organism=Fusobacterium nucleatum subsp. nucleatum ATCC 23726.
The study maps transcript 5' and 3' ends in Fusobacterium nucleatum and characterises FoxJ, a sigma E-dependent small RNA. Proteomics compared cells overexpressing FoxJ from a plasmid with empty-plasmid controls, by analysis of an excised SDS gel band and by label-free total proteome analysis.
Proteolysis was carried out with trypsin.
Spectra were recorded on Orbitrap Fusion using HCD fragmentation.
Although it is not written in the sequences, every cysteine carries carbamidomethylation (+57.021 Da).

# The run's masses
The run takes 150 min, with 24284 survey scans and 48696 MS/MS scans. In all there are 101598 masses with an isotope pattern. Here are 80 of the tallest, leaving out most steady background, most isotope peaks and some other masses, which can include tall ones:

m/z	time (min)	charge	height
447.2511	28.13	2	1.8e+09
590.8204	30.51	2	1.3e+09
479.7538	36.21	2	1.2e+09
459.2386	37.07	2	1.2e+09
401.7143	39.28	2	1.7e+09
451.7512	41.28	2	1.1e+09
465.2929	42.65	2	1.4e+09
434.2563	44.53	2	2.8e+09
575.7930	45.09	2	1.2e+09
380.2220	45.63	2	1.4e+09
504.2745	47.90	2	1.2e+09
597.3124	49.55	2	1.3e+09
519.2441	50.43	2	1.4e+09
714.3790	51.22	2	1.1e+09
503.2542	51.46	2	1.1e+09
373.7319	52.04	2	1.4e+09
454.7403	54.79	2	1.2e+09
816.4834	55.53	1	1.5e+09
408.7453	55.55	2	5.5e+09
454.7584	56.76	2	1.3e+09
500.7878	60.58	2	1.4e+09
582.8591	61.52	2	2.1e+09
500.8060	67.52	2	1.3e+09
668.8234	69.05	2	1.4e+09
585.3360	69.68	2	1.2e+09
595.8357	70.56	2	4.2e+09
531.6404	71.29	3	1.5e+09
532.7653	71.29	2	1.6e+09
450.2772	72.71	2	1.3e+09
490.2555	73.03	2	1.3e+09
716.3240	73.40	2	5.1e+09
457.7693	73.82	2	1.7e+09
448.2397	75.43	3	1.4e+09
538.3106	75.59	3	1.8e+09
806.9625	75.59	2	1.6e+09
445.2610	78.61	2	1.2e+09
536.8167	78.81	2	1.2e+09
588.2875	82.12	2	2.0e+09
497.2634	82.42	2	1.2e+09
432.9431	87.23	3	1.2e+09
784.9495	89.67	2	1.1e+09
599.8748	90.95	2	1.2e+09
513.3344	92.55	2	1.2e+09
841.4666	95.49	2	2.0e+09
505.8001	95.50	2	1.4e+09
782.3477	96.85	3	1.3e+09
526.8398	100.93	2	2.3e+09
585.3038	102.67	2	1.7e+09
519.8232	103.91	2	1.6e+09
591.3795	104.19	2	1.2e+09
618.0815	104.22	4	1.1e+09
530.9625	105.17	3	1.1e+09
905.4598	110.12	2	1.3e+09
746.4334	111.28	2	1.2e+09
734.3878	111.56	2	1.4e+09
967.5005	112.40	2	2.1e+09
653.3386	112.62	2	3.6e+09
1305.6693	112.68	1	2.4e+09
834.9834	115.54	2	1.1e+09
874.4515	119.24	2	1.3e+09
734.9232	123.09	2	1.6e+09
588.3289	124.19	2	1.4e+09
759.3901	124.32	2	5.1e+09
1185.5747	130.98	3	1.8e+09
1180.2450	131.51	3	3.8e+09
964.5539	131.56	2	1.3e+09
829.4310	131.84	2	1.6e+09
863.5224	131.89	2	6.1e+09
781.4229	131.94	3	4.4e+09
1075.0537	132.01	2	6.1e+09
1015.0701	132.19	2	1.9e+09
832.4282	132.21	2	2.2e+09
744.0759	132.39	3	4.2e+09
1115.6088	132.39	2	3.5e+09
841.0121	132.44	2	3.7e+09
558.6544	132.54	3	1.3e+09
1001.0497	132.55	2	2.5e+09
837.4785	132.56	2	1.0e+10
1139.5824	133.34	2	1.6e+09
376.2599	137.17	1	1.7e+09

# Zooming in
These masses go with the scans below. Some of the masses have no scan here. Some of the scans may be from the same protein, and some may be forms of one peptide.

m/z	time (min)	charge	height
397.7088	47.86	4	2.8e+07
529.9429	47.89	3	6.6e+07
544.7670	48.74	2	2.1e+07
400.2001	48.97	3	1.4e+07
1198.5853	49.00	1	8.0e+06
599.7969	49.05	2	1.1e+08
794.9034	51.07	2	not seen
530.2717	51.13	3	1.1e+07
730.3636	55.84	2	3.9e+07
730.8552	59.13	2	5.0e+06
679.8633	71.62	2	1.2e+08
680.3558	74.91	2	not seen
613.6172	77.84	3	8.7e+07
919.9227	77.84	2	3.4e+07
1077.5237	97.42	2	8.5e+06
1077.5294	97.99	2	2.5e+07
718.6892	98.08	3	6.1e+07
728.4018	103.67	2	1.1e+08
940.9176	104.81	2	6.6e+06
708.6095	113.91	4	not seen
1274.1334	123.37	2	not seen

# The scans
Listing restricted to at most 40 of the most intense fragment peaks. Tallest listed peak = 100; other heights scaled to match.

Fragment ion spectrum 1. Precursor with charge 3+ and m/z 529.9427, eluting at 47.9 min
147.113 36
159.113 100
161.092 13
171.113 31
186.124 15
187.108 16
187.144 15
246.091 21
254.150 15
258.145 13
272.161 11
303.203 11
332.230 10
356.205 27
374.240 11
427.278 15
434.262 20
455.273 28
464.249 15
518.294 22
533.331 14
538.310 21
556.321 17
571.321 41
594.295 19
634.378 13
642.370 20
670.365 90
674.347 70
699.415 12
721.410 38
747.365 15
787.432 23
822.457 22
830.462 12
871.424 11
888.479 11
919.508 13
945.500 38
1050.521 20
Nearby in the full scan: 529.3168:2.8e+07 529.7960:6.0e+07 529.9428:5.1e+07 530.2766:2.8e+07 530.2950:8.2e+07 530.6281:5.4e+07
Identified fragments:
147.11	y1 +K
332.23	y3 +GK
518.29	y5 +GE
747.37	y7 +ND
1050.52	y10 +GFV
594.30	y11(2+) +H
187.11	b2 +SV
159.11	a2
Candidate sequences: {"SVLTHGFVNDGEGKK": 0.99}
From: Isoleucine--tRNA ligase (ileS, Q8RH47)
Further peaks fit a co-eluting peptide: RQAVTNPTSTVSSIK (3+, m/z 530.30): b3 356.21, y4 434.26, b4 455.27, y5 533.33, b5 556.32, y6 634.38, b6 670.37, y7 721.41, y8 822.46, y9 919.51

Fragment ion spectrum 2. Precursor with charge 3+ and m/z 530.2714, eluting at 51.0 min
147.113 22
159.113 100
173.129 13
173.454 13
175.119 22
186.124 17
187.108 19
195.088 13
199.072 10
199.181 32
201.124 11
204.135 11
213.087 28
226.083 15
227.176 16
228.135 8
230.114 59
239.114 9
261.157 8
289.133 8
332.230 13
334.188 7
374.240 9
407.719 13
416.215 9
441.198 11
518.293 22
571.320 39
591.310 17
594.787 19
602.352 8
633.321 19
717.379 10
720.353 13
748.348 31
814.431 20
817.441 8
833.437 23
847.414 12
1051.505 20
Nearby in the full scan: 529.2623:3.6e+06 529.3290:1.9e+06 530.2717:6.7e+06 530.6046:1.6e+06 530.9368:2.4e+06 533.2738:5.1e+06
Against scan 1, the neutral mass is about 0.99 Da heavier. The peaks in common include that scan's b2, y1, y3 and y5. Moved by the same mass, divided by the ion's charge: scan 1's y7 to 748.35, y10 to 1051.51, y11(2+) to 594.79.
Identified fragments:
147.11	y1 +K
332.23	y3 +GK
518.29	y5 +GE
633.32	y6 +D
748.35	y7 +N(+0.98)
847.41	y8 +V
1051.51	y10 +GF
594.79	y11(2+) +H
187.11	b2 +SV
159.11	a2
Candidate sequences: {"SVLTHGFVN(+0.98)DGEGKK": 0.99}
From: Isoleucine--tRNA ligase (ileS, Q8RH47)

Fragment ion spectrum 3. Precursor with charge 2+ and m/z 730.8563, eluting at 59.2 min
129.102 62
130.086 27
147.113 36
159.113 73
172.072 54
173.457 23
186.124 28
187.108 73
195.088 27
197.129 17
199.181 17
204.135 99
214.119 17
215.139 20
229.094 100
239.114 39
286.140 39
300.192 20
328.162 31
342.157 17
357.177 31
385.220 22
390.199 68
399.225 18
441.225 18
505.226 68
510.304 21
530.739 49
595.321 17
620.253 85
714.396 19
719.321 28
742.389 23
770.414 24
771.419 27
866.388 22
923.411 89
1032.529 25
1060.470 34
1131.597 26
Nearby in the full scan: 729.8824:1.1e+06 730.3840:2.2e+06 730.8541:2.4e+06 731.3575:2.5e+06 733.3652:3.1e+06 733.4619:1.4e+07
Compared with scan 2, this peptide measures about 128.09 Da lighter. Recurring here: scan 2's b2 and y1. Moved by the same mass: that scan's y3 to 204.14 (y2 here), y5 to 390.20 (y4 here), y6 to 505.23 (y5 here), y7 to 620.25 (y6 here), y8 to 719.32 (y7 here).
Identified fragments:
147.11	y1 +K
204.14	y2 +G
390.20	y4 +GE
505.23	y5 +D
620.25	y6 +N(+0.98)
719.32	y7 +V
866.39	y8 +F
923.41	y9 +G
1060.47	y10 +H
530.74	y10(2+)
187.11	b2 +SV
300.19	b3 +L
595.32	b6 +THG
742.39	b7 +F
129.10	y1-18
130.09	y1-17
186.12	y2-18
159.11	a2
714.40	a7
195.09	HG internal
197.13	LT-18 internal
215.14	LT internal
239.11	TH internal
342.16	HGF internal
441.23	HGFV internal
Candidate sequences: {"SVLTHGFVN(+0.98)DGEGK": 0.99}
From: Isoleucine--tRNA ligase (ileS, Q8RH47)

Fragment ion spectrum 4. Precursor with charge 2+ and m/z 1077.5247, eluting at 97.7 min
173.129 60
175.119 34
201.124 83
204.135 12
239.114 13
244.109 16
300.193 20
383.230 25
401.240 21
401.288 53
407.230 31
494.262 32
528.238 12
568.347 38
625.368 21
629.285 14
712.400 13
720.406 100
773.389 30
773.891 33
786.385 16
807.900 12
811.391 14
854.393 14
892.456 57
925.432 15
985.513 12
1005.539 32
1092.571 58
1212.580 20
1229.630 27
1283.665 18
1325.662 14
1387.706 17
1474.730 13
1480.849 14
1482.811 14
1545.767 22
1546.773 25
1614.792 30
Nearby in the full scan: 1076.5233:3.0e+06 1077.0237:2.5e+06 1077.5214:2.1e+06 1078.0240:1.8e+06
Identified fragments:
407.23	y3 +PYK
494.26	y4 +S
854.39	y8
925.43	y9 +A
1212.58	y12 +TSV
1325.66	y13 +L
244.11	b2 +GW
528.24	b4 +FH
629.29	b5 +T
1229.63	b11
1387.71	b13 +AS
1545.77	b15 +TG
773.39	b15(2+)
811.39	b7-18
401.24	LTSV internal
773.89	b15(2+) M+1
1546.77	b15 M+1
Candidate sequences: {"GWFHTSLLTSVASTGDSPYK": 0.99}
From: Isoleucine--tRNA ligase (ileS, Q8RH47)

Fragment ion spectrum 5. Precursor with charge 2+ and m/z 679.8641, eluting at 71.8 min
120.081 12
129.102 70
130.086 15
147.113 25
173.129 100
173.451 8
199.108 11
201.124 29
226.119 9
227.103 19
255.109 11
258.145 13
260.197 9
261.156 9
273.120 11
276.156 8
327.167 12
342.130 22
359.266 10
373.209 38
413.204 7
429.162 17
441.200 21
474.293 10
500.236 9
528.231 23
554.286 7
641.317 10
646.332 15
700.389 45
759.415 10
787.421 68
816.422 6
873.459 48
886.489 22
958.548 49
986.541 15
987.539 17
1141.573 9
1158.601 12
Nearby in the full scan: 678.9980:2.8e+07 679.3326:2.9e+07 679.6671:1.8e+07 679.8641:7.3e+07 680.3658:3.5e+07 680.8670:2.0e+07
Identified fragments:
147.11	y1 +K
260.20	y2 +I
359.27	y3 +V
474.29	y4 +D
700.39	y6 +PE
787.42	y7 +S
886.49	y8 +V
987.54	y9 +T
1158.60	y11 +GN
201.12	b2 +SL
258.15	b3 +G
129.10	y1-18
130.09	y1-17
1141.57	y11-17
173.13	a2
199.11	PE-28 internal
227.10	PE internal
255.11	GNT-18 internal
273.12	GNT internal
342.13	PED internal
413.20	VSPE internal
429.16	SPED internal
441.20	PEDV internal
554.29	PEDVI internal
Candidate sequences: {"SLGNTVSPEDVIK": 0.99}
From: Isoleucine--tRNA ligase (ileS, Q8RH47)
Further peaks fit a co-eluting peptide: LRDNFINIPEK (2+, m/z 679.87): y2 276.16, y3 373.21, b5 646.33, b6 759.42, b7 873.46, b8 986.54

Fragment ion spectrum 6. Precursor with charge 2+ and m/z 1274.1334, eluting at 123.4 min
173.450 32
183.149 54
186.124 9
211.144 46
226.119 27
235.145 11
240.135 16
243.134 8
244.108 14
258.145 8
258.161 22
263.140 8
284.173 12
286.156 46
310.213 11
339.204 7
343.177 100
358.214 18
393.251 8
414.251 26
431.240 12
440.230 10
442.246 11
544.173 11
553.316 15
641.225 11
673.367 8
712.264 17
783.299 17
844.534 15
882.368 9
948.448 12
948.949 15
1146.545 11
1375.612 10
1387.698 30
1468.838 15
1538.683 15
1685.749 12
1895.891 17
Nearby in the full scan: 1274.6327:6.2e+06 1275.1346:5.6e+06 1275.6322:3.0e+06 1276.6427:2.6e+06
Identified fragments:
284.17	y2 +HK
431.24	y3 +F
673.37	y5 +EI
1146.55	y9
1375.61	y11 +ND
1538.68	y12 +Y
1685.75	y13 +F
1895.89	y15 +PI
948.45	y15(2+)
286.16	b2 +VW
343.18	b3 +G
442.25	b4 +V
258.16	a2
414.25	a4
310.21	VPI internal
358.21	PIF internal
440.23	WGVP internal
948.95	y15(2+) M+1
Candidate sequences: {"VWGVPIPIFYNDETNEEIFHK": 0.99}
From: Isoleucine--tRNA ligase (ileS, Q8RH47)

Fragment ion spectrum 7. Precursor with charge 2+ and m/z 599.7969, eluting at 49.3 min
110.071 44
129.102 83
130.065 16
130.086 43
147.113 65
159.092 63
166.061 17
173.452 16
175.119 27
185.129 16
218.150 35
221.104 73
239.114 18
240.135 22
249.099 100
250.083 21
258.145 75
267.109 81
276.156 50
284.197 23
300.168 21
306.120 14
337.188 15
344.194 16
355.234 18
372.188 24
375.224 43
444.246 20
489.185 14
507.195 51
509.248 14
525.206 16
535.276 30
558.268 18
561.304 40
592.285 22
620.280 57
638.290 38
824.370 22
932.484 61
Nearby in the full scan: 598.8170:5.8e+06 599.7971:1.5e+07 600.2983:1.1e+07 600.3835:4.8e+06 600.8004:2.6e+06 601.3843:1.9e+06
Identified fragments:
147.11	y1 +K
276.16	y2 +E
375.22	y3 +V
561.30	y4 +W
932.48	y8
535.28	y9(2+) +H
267.11	b2 +EH
525.21	b5 +GSN
638.29	b6 +I
824.37	b7 +W
129.10	y1-18
130.09	y1-17
258.15	y2-18
249.10	b2-18
306.12	b3-18
507.20	b5-18
620.28	b6-18
239.11	a2
372.19	GSNI internal
110.07	H immonium
159.09	W immonium
Candidate sequences: {"EHGSNIWVEK": 0.99}
From: Isoleucine--tRNA ligase (ileS, Q8RH47)

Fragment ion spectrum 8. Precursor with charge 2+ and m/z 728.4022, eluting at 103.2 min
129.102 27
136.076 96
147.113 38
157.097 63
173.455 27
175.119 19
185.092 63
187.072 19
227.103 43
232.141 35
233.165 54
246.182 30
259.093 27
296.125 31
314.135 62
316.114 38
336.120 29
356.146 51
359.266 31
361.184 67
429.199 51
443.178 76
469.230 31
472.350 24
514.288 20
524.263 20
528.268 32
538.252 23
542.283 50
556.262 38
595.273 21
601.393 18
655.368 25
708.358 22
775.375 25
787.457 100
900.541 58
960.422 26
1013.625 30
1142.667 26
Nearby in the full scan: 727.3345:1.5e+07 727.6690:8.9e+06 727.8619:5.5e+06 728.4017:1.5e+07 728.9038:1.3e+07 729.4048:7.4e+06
Identified fragments:
147.11	y1 +K
246.18	y2 +V
359.27	y3 +L
472.35	y4 +L
601.39	y5 +E
787.46	y7 +GE
900.54	y8 +I
1013.63	y9 +L
1142.67	y10 +E
185.09	b2 +SP
314.14	b3 +E
443.18	b4 +E
556.26	b5 +L
129.10	y1-18
296.13	b3-18
538.25	b5-18
708.36	b7-18
157.10	a2
528.27	a5
187.07	GE internal
227.10	PE internal
259.09	EE internal
316.11	GEE internal
356.15	PEE internal
429.20	IGEE internal
469.23	PEEL internal
Candidate sequences: {"SPEELIGEELLVK": 0.99}
From: Isoleucine--tRNA ligase (ileS, Q8RH47)

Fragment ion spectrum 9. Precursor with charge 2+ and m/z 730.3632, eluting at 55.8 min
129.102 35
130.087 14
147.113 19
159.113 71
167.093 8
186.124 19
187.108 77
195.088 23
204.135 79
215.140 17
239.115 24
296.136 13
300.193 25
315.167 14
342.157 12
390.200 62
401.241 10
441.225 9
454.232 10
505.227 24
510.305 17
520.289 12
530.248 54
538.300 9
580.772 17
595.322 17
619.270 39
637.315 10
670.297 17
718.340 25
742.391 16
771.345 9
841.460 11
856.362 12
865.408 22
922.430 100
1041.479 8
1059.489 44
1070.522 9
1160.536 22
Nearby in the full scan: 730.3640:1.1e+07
Against scan 3, the neutral mass is about 0.99 Da lighter. The peaks in common include scan 3's b2, b3, b6, b7, y1, y2, y4 and y5. Moved by the same mass: scan 3's y6 to 619.27, y7 to 718.34, y8 to 865.41, y9 to 922.43, y10 to 1059.49.
Identified fragments:
147.11	y1 +K
204.14	y2 +G
390.20	y4 +GE
505.23	y5 +D
619.27	y6 +N
718.34	y7 +V
865.41	y8 +F
922.43	y9 +G
1059.49	y10 +H
530.25	y10(2+)
1160.54	y11 +T
580.77	y11(2+)
637.32	y12(2+) +L
187.11	b2 +SV
300.19	b3 +L
401.24	b4 +T
538.30	b5 +H
595.32	b6 +G
742.39	b7 +F
841.46	b8 +V
1070.52	b10 +ND
129.10	y1-18
130.09	y1-17
186.12	y2-18
315.17	y3-18
1041.48	y10-18
520.29	b5-18
159.11	a2
510.31	a5
167.09	HG-28 internal
195.09	HG internal
215.14	LT internal
239.12	TH internal
296.14	THG internal
342.16	HGF internal
441.23	HGFV internal
Candidate sequences: {"SVLTHGFVNDGEGK": 0.99}
From: Isoleucine--tRNA ligase (ileS, Q8RH47)

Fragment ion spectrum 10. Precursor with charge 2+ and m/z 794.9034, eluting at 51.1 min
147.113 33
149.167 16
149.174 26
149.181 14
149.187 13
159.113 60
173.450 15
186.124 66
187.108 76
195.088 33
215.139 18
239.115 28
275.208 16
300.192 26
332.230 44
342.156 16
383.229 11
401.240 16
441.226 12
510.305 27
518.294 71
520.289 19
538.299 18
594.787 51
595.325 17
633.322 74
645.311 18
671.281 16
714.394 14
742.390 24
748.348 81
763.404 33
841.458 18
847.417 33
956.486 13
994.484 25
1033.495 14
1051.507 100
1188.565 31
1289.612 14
The same neutral mass as scan 2, in a different charge state and at about the same time. Shared peaks include scan 2's y1, y3, y5, y6, y7, y8, y10 and y11(2+).
Identified fragments:
147.11	y1 +K
275.21	y2 +K
332.23	y3 +G
518.29	y5 +GE
633.32	y6 +D
748.35	y7 +N(+0.98)
847.42	y8 +V
994.48	y9 +F
1051.51	y10 +G
1188.57	y11 +H
594.79	y11(2+)
1289.61	y12 +T
645.31	y12(2+)
187.11	b2 +SV
300.19	b3 +L
401.24	b4 +T
538.30	b5 +H
595.33	b6 +G
742.39	b7 +F
841.46	b8 +V
956.49	b9 +N(+0.98)
1033.50	y10-18
383.23	b4-18
520.29	b5-18
159.11	a2
510.31	a5
714.39	a7
186.12	GK internal
195.09	HG internal
215.14	LT internal
239.12	TH internal
342.16	HGF internal
441.23	HGFV internal
Candidate sequences: {"SVLTHGFVN(+0.98)DGEGKK": 0.99}
From: Isoleucine--tRNA ligase (ileS, Q8RH47)

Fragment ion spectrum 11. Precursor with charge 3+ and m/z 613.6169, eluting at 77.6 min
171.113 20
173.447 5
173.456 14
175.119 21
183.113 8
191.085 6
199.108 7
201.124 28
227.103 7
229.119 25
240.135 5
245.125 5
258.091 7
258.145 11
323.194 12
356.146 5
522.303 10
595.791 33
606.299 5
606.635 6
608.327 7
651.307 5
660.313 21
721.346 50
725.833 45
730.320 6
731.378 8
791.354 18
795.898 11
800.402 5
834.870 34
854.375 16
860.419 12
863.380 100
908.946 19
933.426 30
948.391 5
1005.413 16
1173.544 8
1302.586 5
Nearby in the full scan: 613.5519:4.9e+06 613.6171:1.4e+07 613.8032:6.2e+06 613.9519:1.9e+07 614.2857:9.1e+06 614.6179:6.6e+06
Identified fragments:
175.12	y1 +R
721.35	y5
933.43	y7 +PD
595.79	y9(2+) +TR
660.31	y10(2+) +E
725.83	y11(2+) +M
791.35	y12(2+) +M
834.87	y13(2+) +S
863.38	y14(2+) +G
171.11	b2 +IG
258.15	b3 +S
245.13	y2-17
1173.54	y9-17
1302.59	y10-17
651.31	y10-18(2+)
854.38	y14-18(2+)
240.14	b3-18
183.11	IS-18 internal
201.12	IS internal
Candidate sequences: {"IGSMMETRPDWCISR": 0.99}
From: Isoleucine--tRNA ligase (ileS, Q8RH47)

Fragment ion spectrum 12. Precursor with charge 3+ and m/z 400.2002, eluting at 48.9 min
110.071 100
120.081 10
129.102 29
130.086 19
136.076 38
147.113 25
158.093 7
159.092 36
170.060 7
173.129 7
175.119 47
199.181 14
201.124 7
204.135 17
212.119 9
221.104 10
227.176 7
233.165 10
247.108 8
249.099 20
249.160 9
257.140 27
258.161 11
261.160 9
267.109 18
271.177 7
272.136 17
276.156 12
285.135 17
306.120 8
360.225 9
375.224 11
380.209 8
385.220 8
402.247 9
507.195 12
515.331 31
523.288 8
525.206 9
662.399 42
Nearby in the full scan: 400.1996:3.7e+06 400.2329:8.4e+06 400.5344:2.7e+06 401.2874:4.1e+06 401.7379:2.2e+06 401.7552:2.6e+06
The same neutral mass as scan 7, at another charge and at about the same time. Shared peaks include that scan's b2, b5, y1, y2 and y3.
Identified fragments:
147.11	y1 +K
276.16	y2 +E
375.22	y3 +V
267.11	b2 +EH
525.21	b5 +GSN
129.10	y1-18
130.09	y1-17
249.10	b2-18
306.12	b3-18
507.20	b5-18
110.07	H immonium
159.09	W immonium
Candidate sequences: {"EHGSNIWVEK": 0.95}
From: Isoleucine--tRNA ligase (ileS, Q8RH47)

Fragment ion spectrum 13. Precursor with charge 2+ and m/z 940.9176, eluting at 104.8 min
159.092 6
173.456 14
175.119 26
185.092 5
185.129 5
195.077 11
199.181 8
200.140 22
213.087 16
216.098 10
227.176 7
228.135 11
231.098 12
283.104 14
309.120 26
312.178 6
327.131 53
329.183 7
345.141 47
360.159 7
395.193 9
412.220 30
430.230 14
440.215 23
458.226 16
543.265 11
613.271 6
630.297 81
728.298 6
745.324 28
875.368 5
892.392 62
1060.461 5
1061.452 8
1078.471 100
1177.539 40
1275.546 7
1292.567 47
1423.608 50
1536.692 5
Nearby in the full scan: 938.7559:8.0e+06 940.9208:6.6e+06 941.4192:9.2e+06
Identified fragments:
175.12	y1 +R
312.18	y2 +H
543.27	y5 +GSS
630.30	y6 +S
745.32	y7 +D
892.39	y8 +F
1078.47	y9 +W
1177.54	y10 +V
1292.57	y11 +D
1423.61	y12 +M
1536.69	y13 +I
231.10	b2 +ET
345.14	b3 +N
458.23	b4 +I
613.27	y6-17
728.30	y7-17
875.37	y8-17
1060.46	y9-18
1061.45	y9-17
1275.55	y11-17
213.09	b2-18
327.13	b3-18
440.22	b4-18
430.23	a4
200.14	NI-28 internal
216.10	TN internal
228.14	NI internal
329.18	TNI internal
360.16	IMD internal
159.09	W immonium
Candidate sequences: {"ETNIMDVWFDSGSSHR": 0.99}
From: Isoleucine--tRNA ligase (ileS, Q8RH47)

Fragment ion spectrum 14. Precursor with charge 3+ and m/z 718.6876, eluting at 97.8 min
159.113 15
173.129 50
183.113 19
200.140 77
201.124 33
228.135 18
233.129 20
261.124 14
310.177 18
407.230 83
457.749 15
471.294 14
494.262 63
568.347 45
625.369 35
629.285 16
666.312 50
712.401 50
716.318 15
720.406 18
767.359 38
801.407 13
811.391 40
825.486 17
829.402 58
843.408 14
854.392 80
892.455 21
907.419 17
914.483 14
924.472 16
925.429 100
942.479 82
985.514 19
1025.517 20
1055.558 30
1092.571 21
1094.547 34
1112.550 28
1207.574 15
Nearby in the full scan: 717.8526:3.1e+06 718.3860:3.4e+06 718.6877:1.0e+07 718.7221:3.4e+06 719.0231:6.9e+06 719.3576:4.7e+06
Same neutral mass as scan 4, in a different charge state and at about the same time. Shared peaks include scan 4's b5, y3, y4, y8 and y9.
Identified fragments:
310.18	y2 +YK
407.23	y3 +P
494.26	y4 +S
666.31	y6 +GD
767.36	y7 +T
854.39	y8 +S
925.43	y9 +A
629.29	b5
716.32	b6 +S
829.40	b7 +L
942.48	b8 +L
907.42	y9-18
811.39	b7-18
924.47	b8-18
1025.52	b9-18
1112.55	b10-18
801.41	a7
173.13	SL-28 internal
183.11	SL-18 internal
201.12	SL internal
233.13	PY-28 internal
261.12	PY internal
Candidate sequences: {"GWFHTSLLTSVASTGDSPYK": 0.99}
From: Isoleucine--tRNA ligase (ileS, Q8RH47)

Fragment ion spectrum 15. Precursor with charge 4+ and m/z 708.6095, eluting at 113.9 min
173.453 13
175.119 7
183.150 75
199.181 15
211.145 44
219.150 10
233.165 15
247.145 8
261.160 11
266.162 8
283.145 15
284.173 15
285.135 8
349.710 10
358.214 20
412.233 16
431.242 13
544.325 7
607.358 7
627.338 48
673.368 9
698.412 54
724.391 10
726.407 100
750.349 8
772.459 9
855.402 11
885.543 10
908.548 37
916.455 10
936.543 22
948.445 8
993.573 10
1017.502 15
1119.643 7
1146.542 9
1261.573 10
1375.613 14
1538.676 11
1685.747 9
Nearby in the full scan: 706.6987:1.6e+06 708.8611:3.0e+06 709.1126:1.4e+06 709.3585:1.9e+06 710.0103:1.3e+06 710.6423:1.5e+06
Against scan 6, the neutral mass is about 284.16 Da heavier. Recurring here: scan 6's y2, y3, y5, y9, y11, y12, y13 and y15(2+). Shifted by that mass: scan 6's b3 to 627.34 (b5 here), b4 to 726.41 (b6 here).
Identified fragments:
284.17	y2 +HK
431.24	y3 +F
544.33	y4 +I
673.37	y5 +E
916.46	y7 +NE
1017.50	y8 +T
1146.54	y9 +E
1261.57	y10 +D
1375.61	y11 +N
1538.68	y12 +Y
1685.75	y13 +F
948.45	y15(2+) +PI
627.34	b5
726.41	b6 +V
412.23	b7(2+) +P
936.54	b8 +I
266.16	y2-18
698.41	a6
908.55	a8
183.15	PI-28 internal
211.15	PI internal
233.17	IF-28 internal
261.16	IF internal
285.14	FH internal
358.21	PIF internal
750.35	PIFYND internal
Candidate sequences: {"QRVWGVPIPIFYNDETNEEIFHK": 0.98}
From: Isoleucine--tRNA ligase (ileS, Q8RH47)

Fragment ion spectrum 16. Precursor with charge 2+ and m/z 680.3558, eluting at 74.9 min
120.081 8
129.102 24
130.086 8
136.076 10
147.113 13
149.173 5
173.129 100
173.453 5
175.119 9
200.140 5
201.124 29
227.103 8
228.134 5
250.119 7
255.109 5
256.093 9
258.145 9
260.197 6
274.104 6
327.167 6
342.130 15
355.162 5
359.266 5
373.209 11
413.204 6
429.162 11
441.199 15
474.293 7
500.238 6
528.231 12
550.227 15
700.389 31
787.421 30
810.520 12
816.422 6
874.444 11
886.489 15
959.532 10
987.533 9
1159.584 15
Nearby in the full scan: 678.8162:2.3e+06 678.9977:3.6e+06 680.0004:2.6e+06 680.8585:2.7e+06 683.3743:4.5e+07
Against scan 5, this peptide measures about 0.98 Da heavier. The peaks in common include that scan's y1, y2, y3, y4, y6, y7, y8 and y9. Moved by the same mass: that scan's y11 to 1159.58.
Identified fragments:
147.11	y1 +K
260.20	y2 +I
359.27	y3 +V
474.29	y4 +D
700.39	y6 +PE
787.42	y7 +S
886.49	y8 +V
987.53	y9 +T
1159.58	y11 +GN(+0.98)
201.12	b2 +SL
258.15	b3 +G
129.10	y1-18
130.09	y1-17
355.16	b4-18
173.13	a2
227.10	PE internal
256.09	GN(+0.98)T-18 internal
274.10	GN(+0.98)T internal
342.13	PED internal
413.20	VSPE internal
429.16	SPED internal
441.20	PEDV internal
Candidate sequences: {"SLGN(+0.98)TVSPEDVIK": 0.99}
From: Isoleucine--tRNA ligase (ileS, Q8RH47)

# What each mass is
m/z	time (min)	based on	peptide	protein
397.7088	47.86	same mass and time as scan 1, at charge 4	SVLTHGFVNDGEGKK	ileS
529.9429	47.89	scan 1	SVLTHGFVNDGEGKK	ileS
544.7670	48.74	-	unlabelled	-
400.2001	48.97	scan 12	EHGSNIWVEK	ileS
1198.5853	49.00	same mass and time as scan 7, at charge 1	EHGSNIWVEK	ileS
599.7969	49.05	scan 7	EHGSNIWVEK	ileS
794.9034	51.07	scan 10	SVLTHGFVN(+0.98)DGEGKK	ileS
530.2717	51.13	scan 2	SVLTHGFVN(+0.98)DGEGKK	ileS
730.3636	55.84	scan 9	SVLTHGFVNDGEGK	ileS
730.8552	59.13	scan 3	SVLTHGFVN(+0.98)DGEGK	ileS
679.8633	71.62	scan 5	SLGNTVSPEDVIK	ileS
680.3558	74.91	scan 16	SLGN(+0.98)TVSPEDVIK	ileS
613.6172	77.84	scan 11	IGSMMETRPDWCISR	ileS
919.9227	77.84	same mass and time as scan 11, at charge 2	IGSMMETRPDWCISR	ileS
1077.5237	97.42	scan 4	GWFHTSLLTSVASTGDSPYK	ileS
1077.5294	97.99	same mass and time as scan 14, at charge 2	GWFHTSLLTSVASTGDSPYK	ileS
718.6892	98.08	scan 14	GWFHTSLLTSVASTGDSPYK	ileS
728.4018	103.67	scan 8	SPEELIGEELLVK	ileS
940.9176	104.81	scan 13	ETNIMDVWFDSGSSHR	ileS
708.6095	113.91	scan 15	QRVWGVPIPIFYNDETNEEIFHK	ileS
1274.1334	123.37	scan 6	VWGVPIPIFYNDETNEEIFHK	ileS

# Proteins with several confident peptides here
- Scans 1, 2, 3, 4, 5, 6, 7, 8, 9, 10, 11, 12, 13, 14, 15 and 16: 10 peptides of Isoleucine--tRNA ligase (ileS, Q8RH47). These scans cover residues 450-487, 499-521, 532-547, 572-606 and 610-622 of its 933 residues.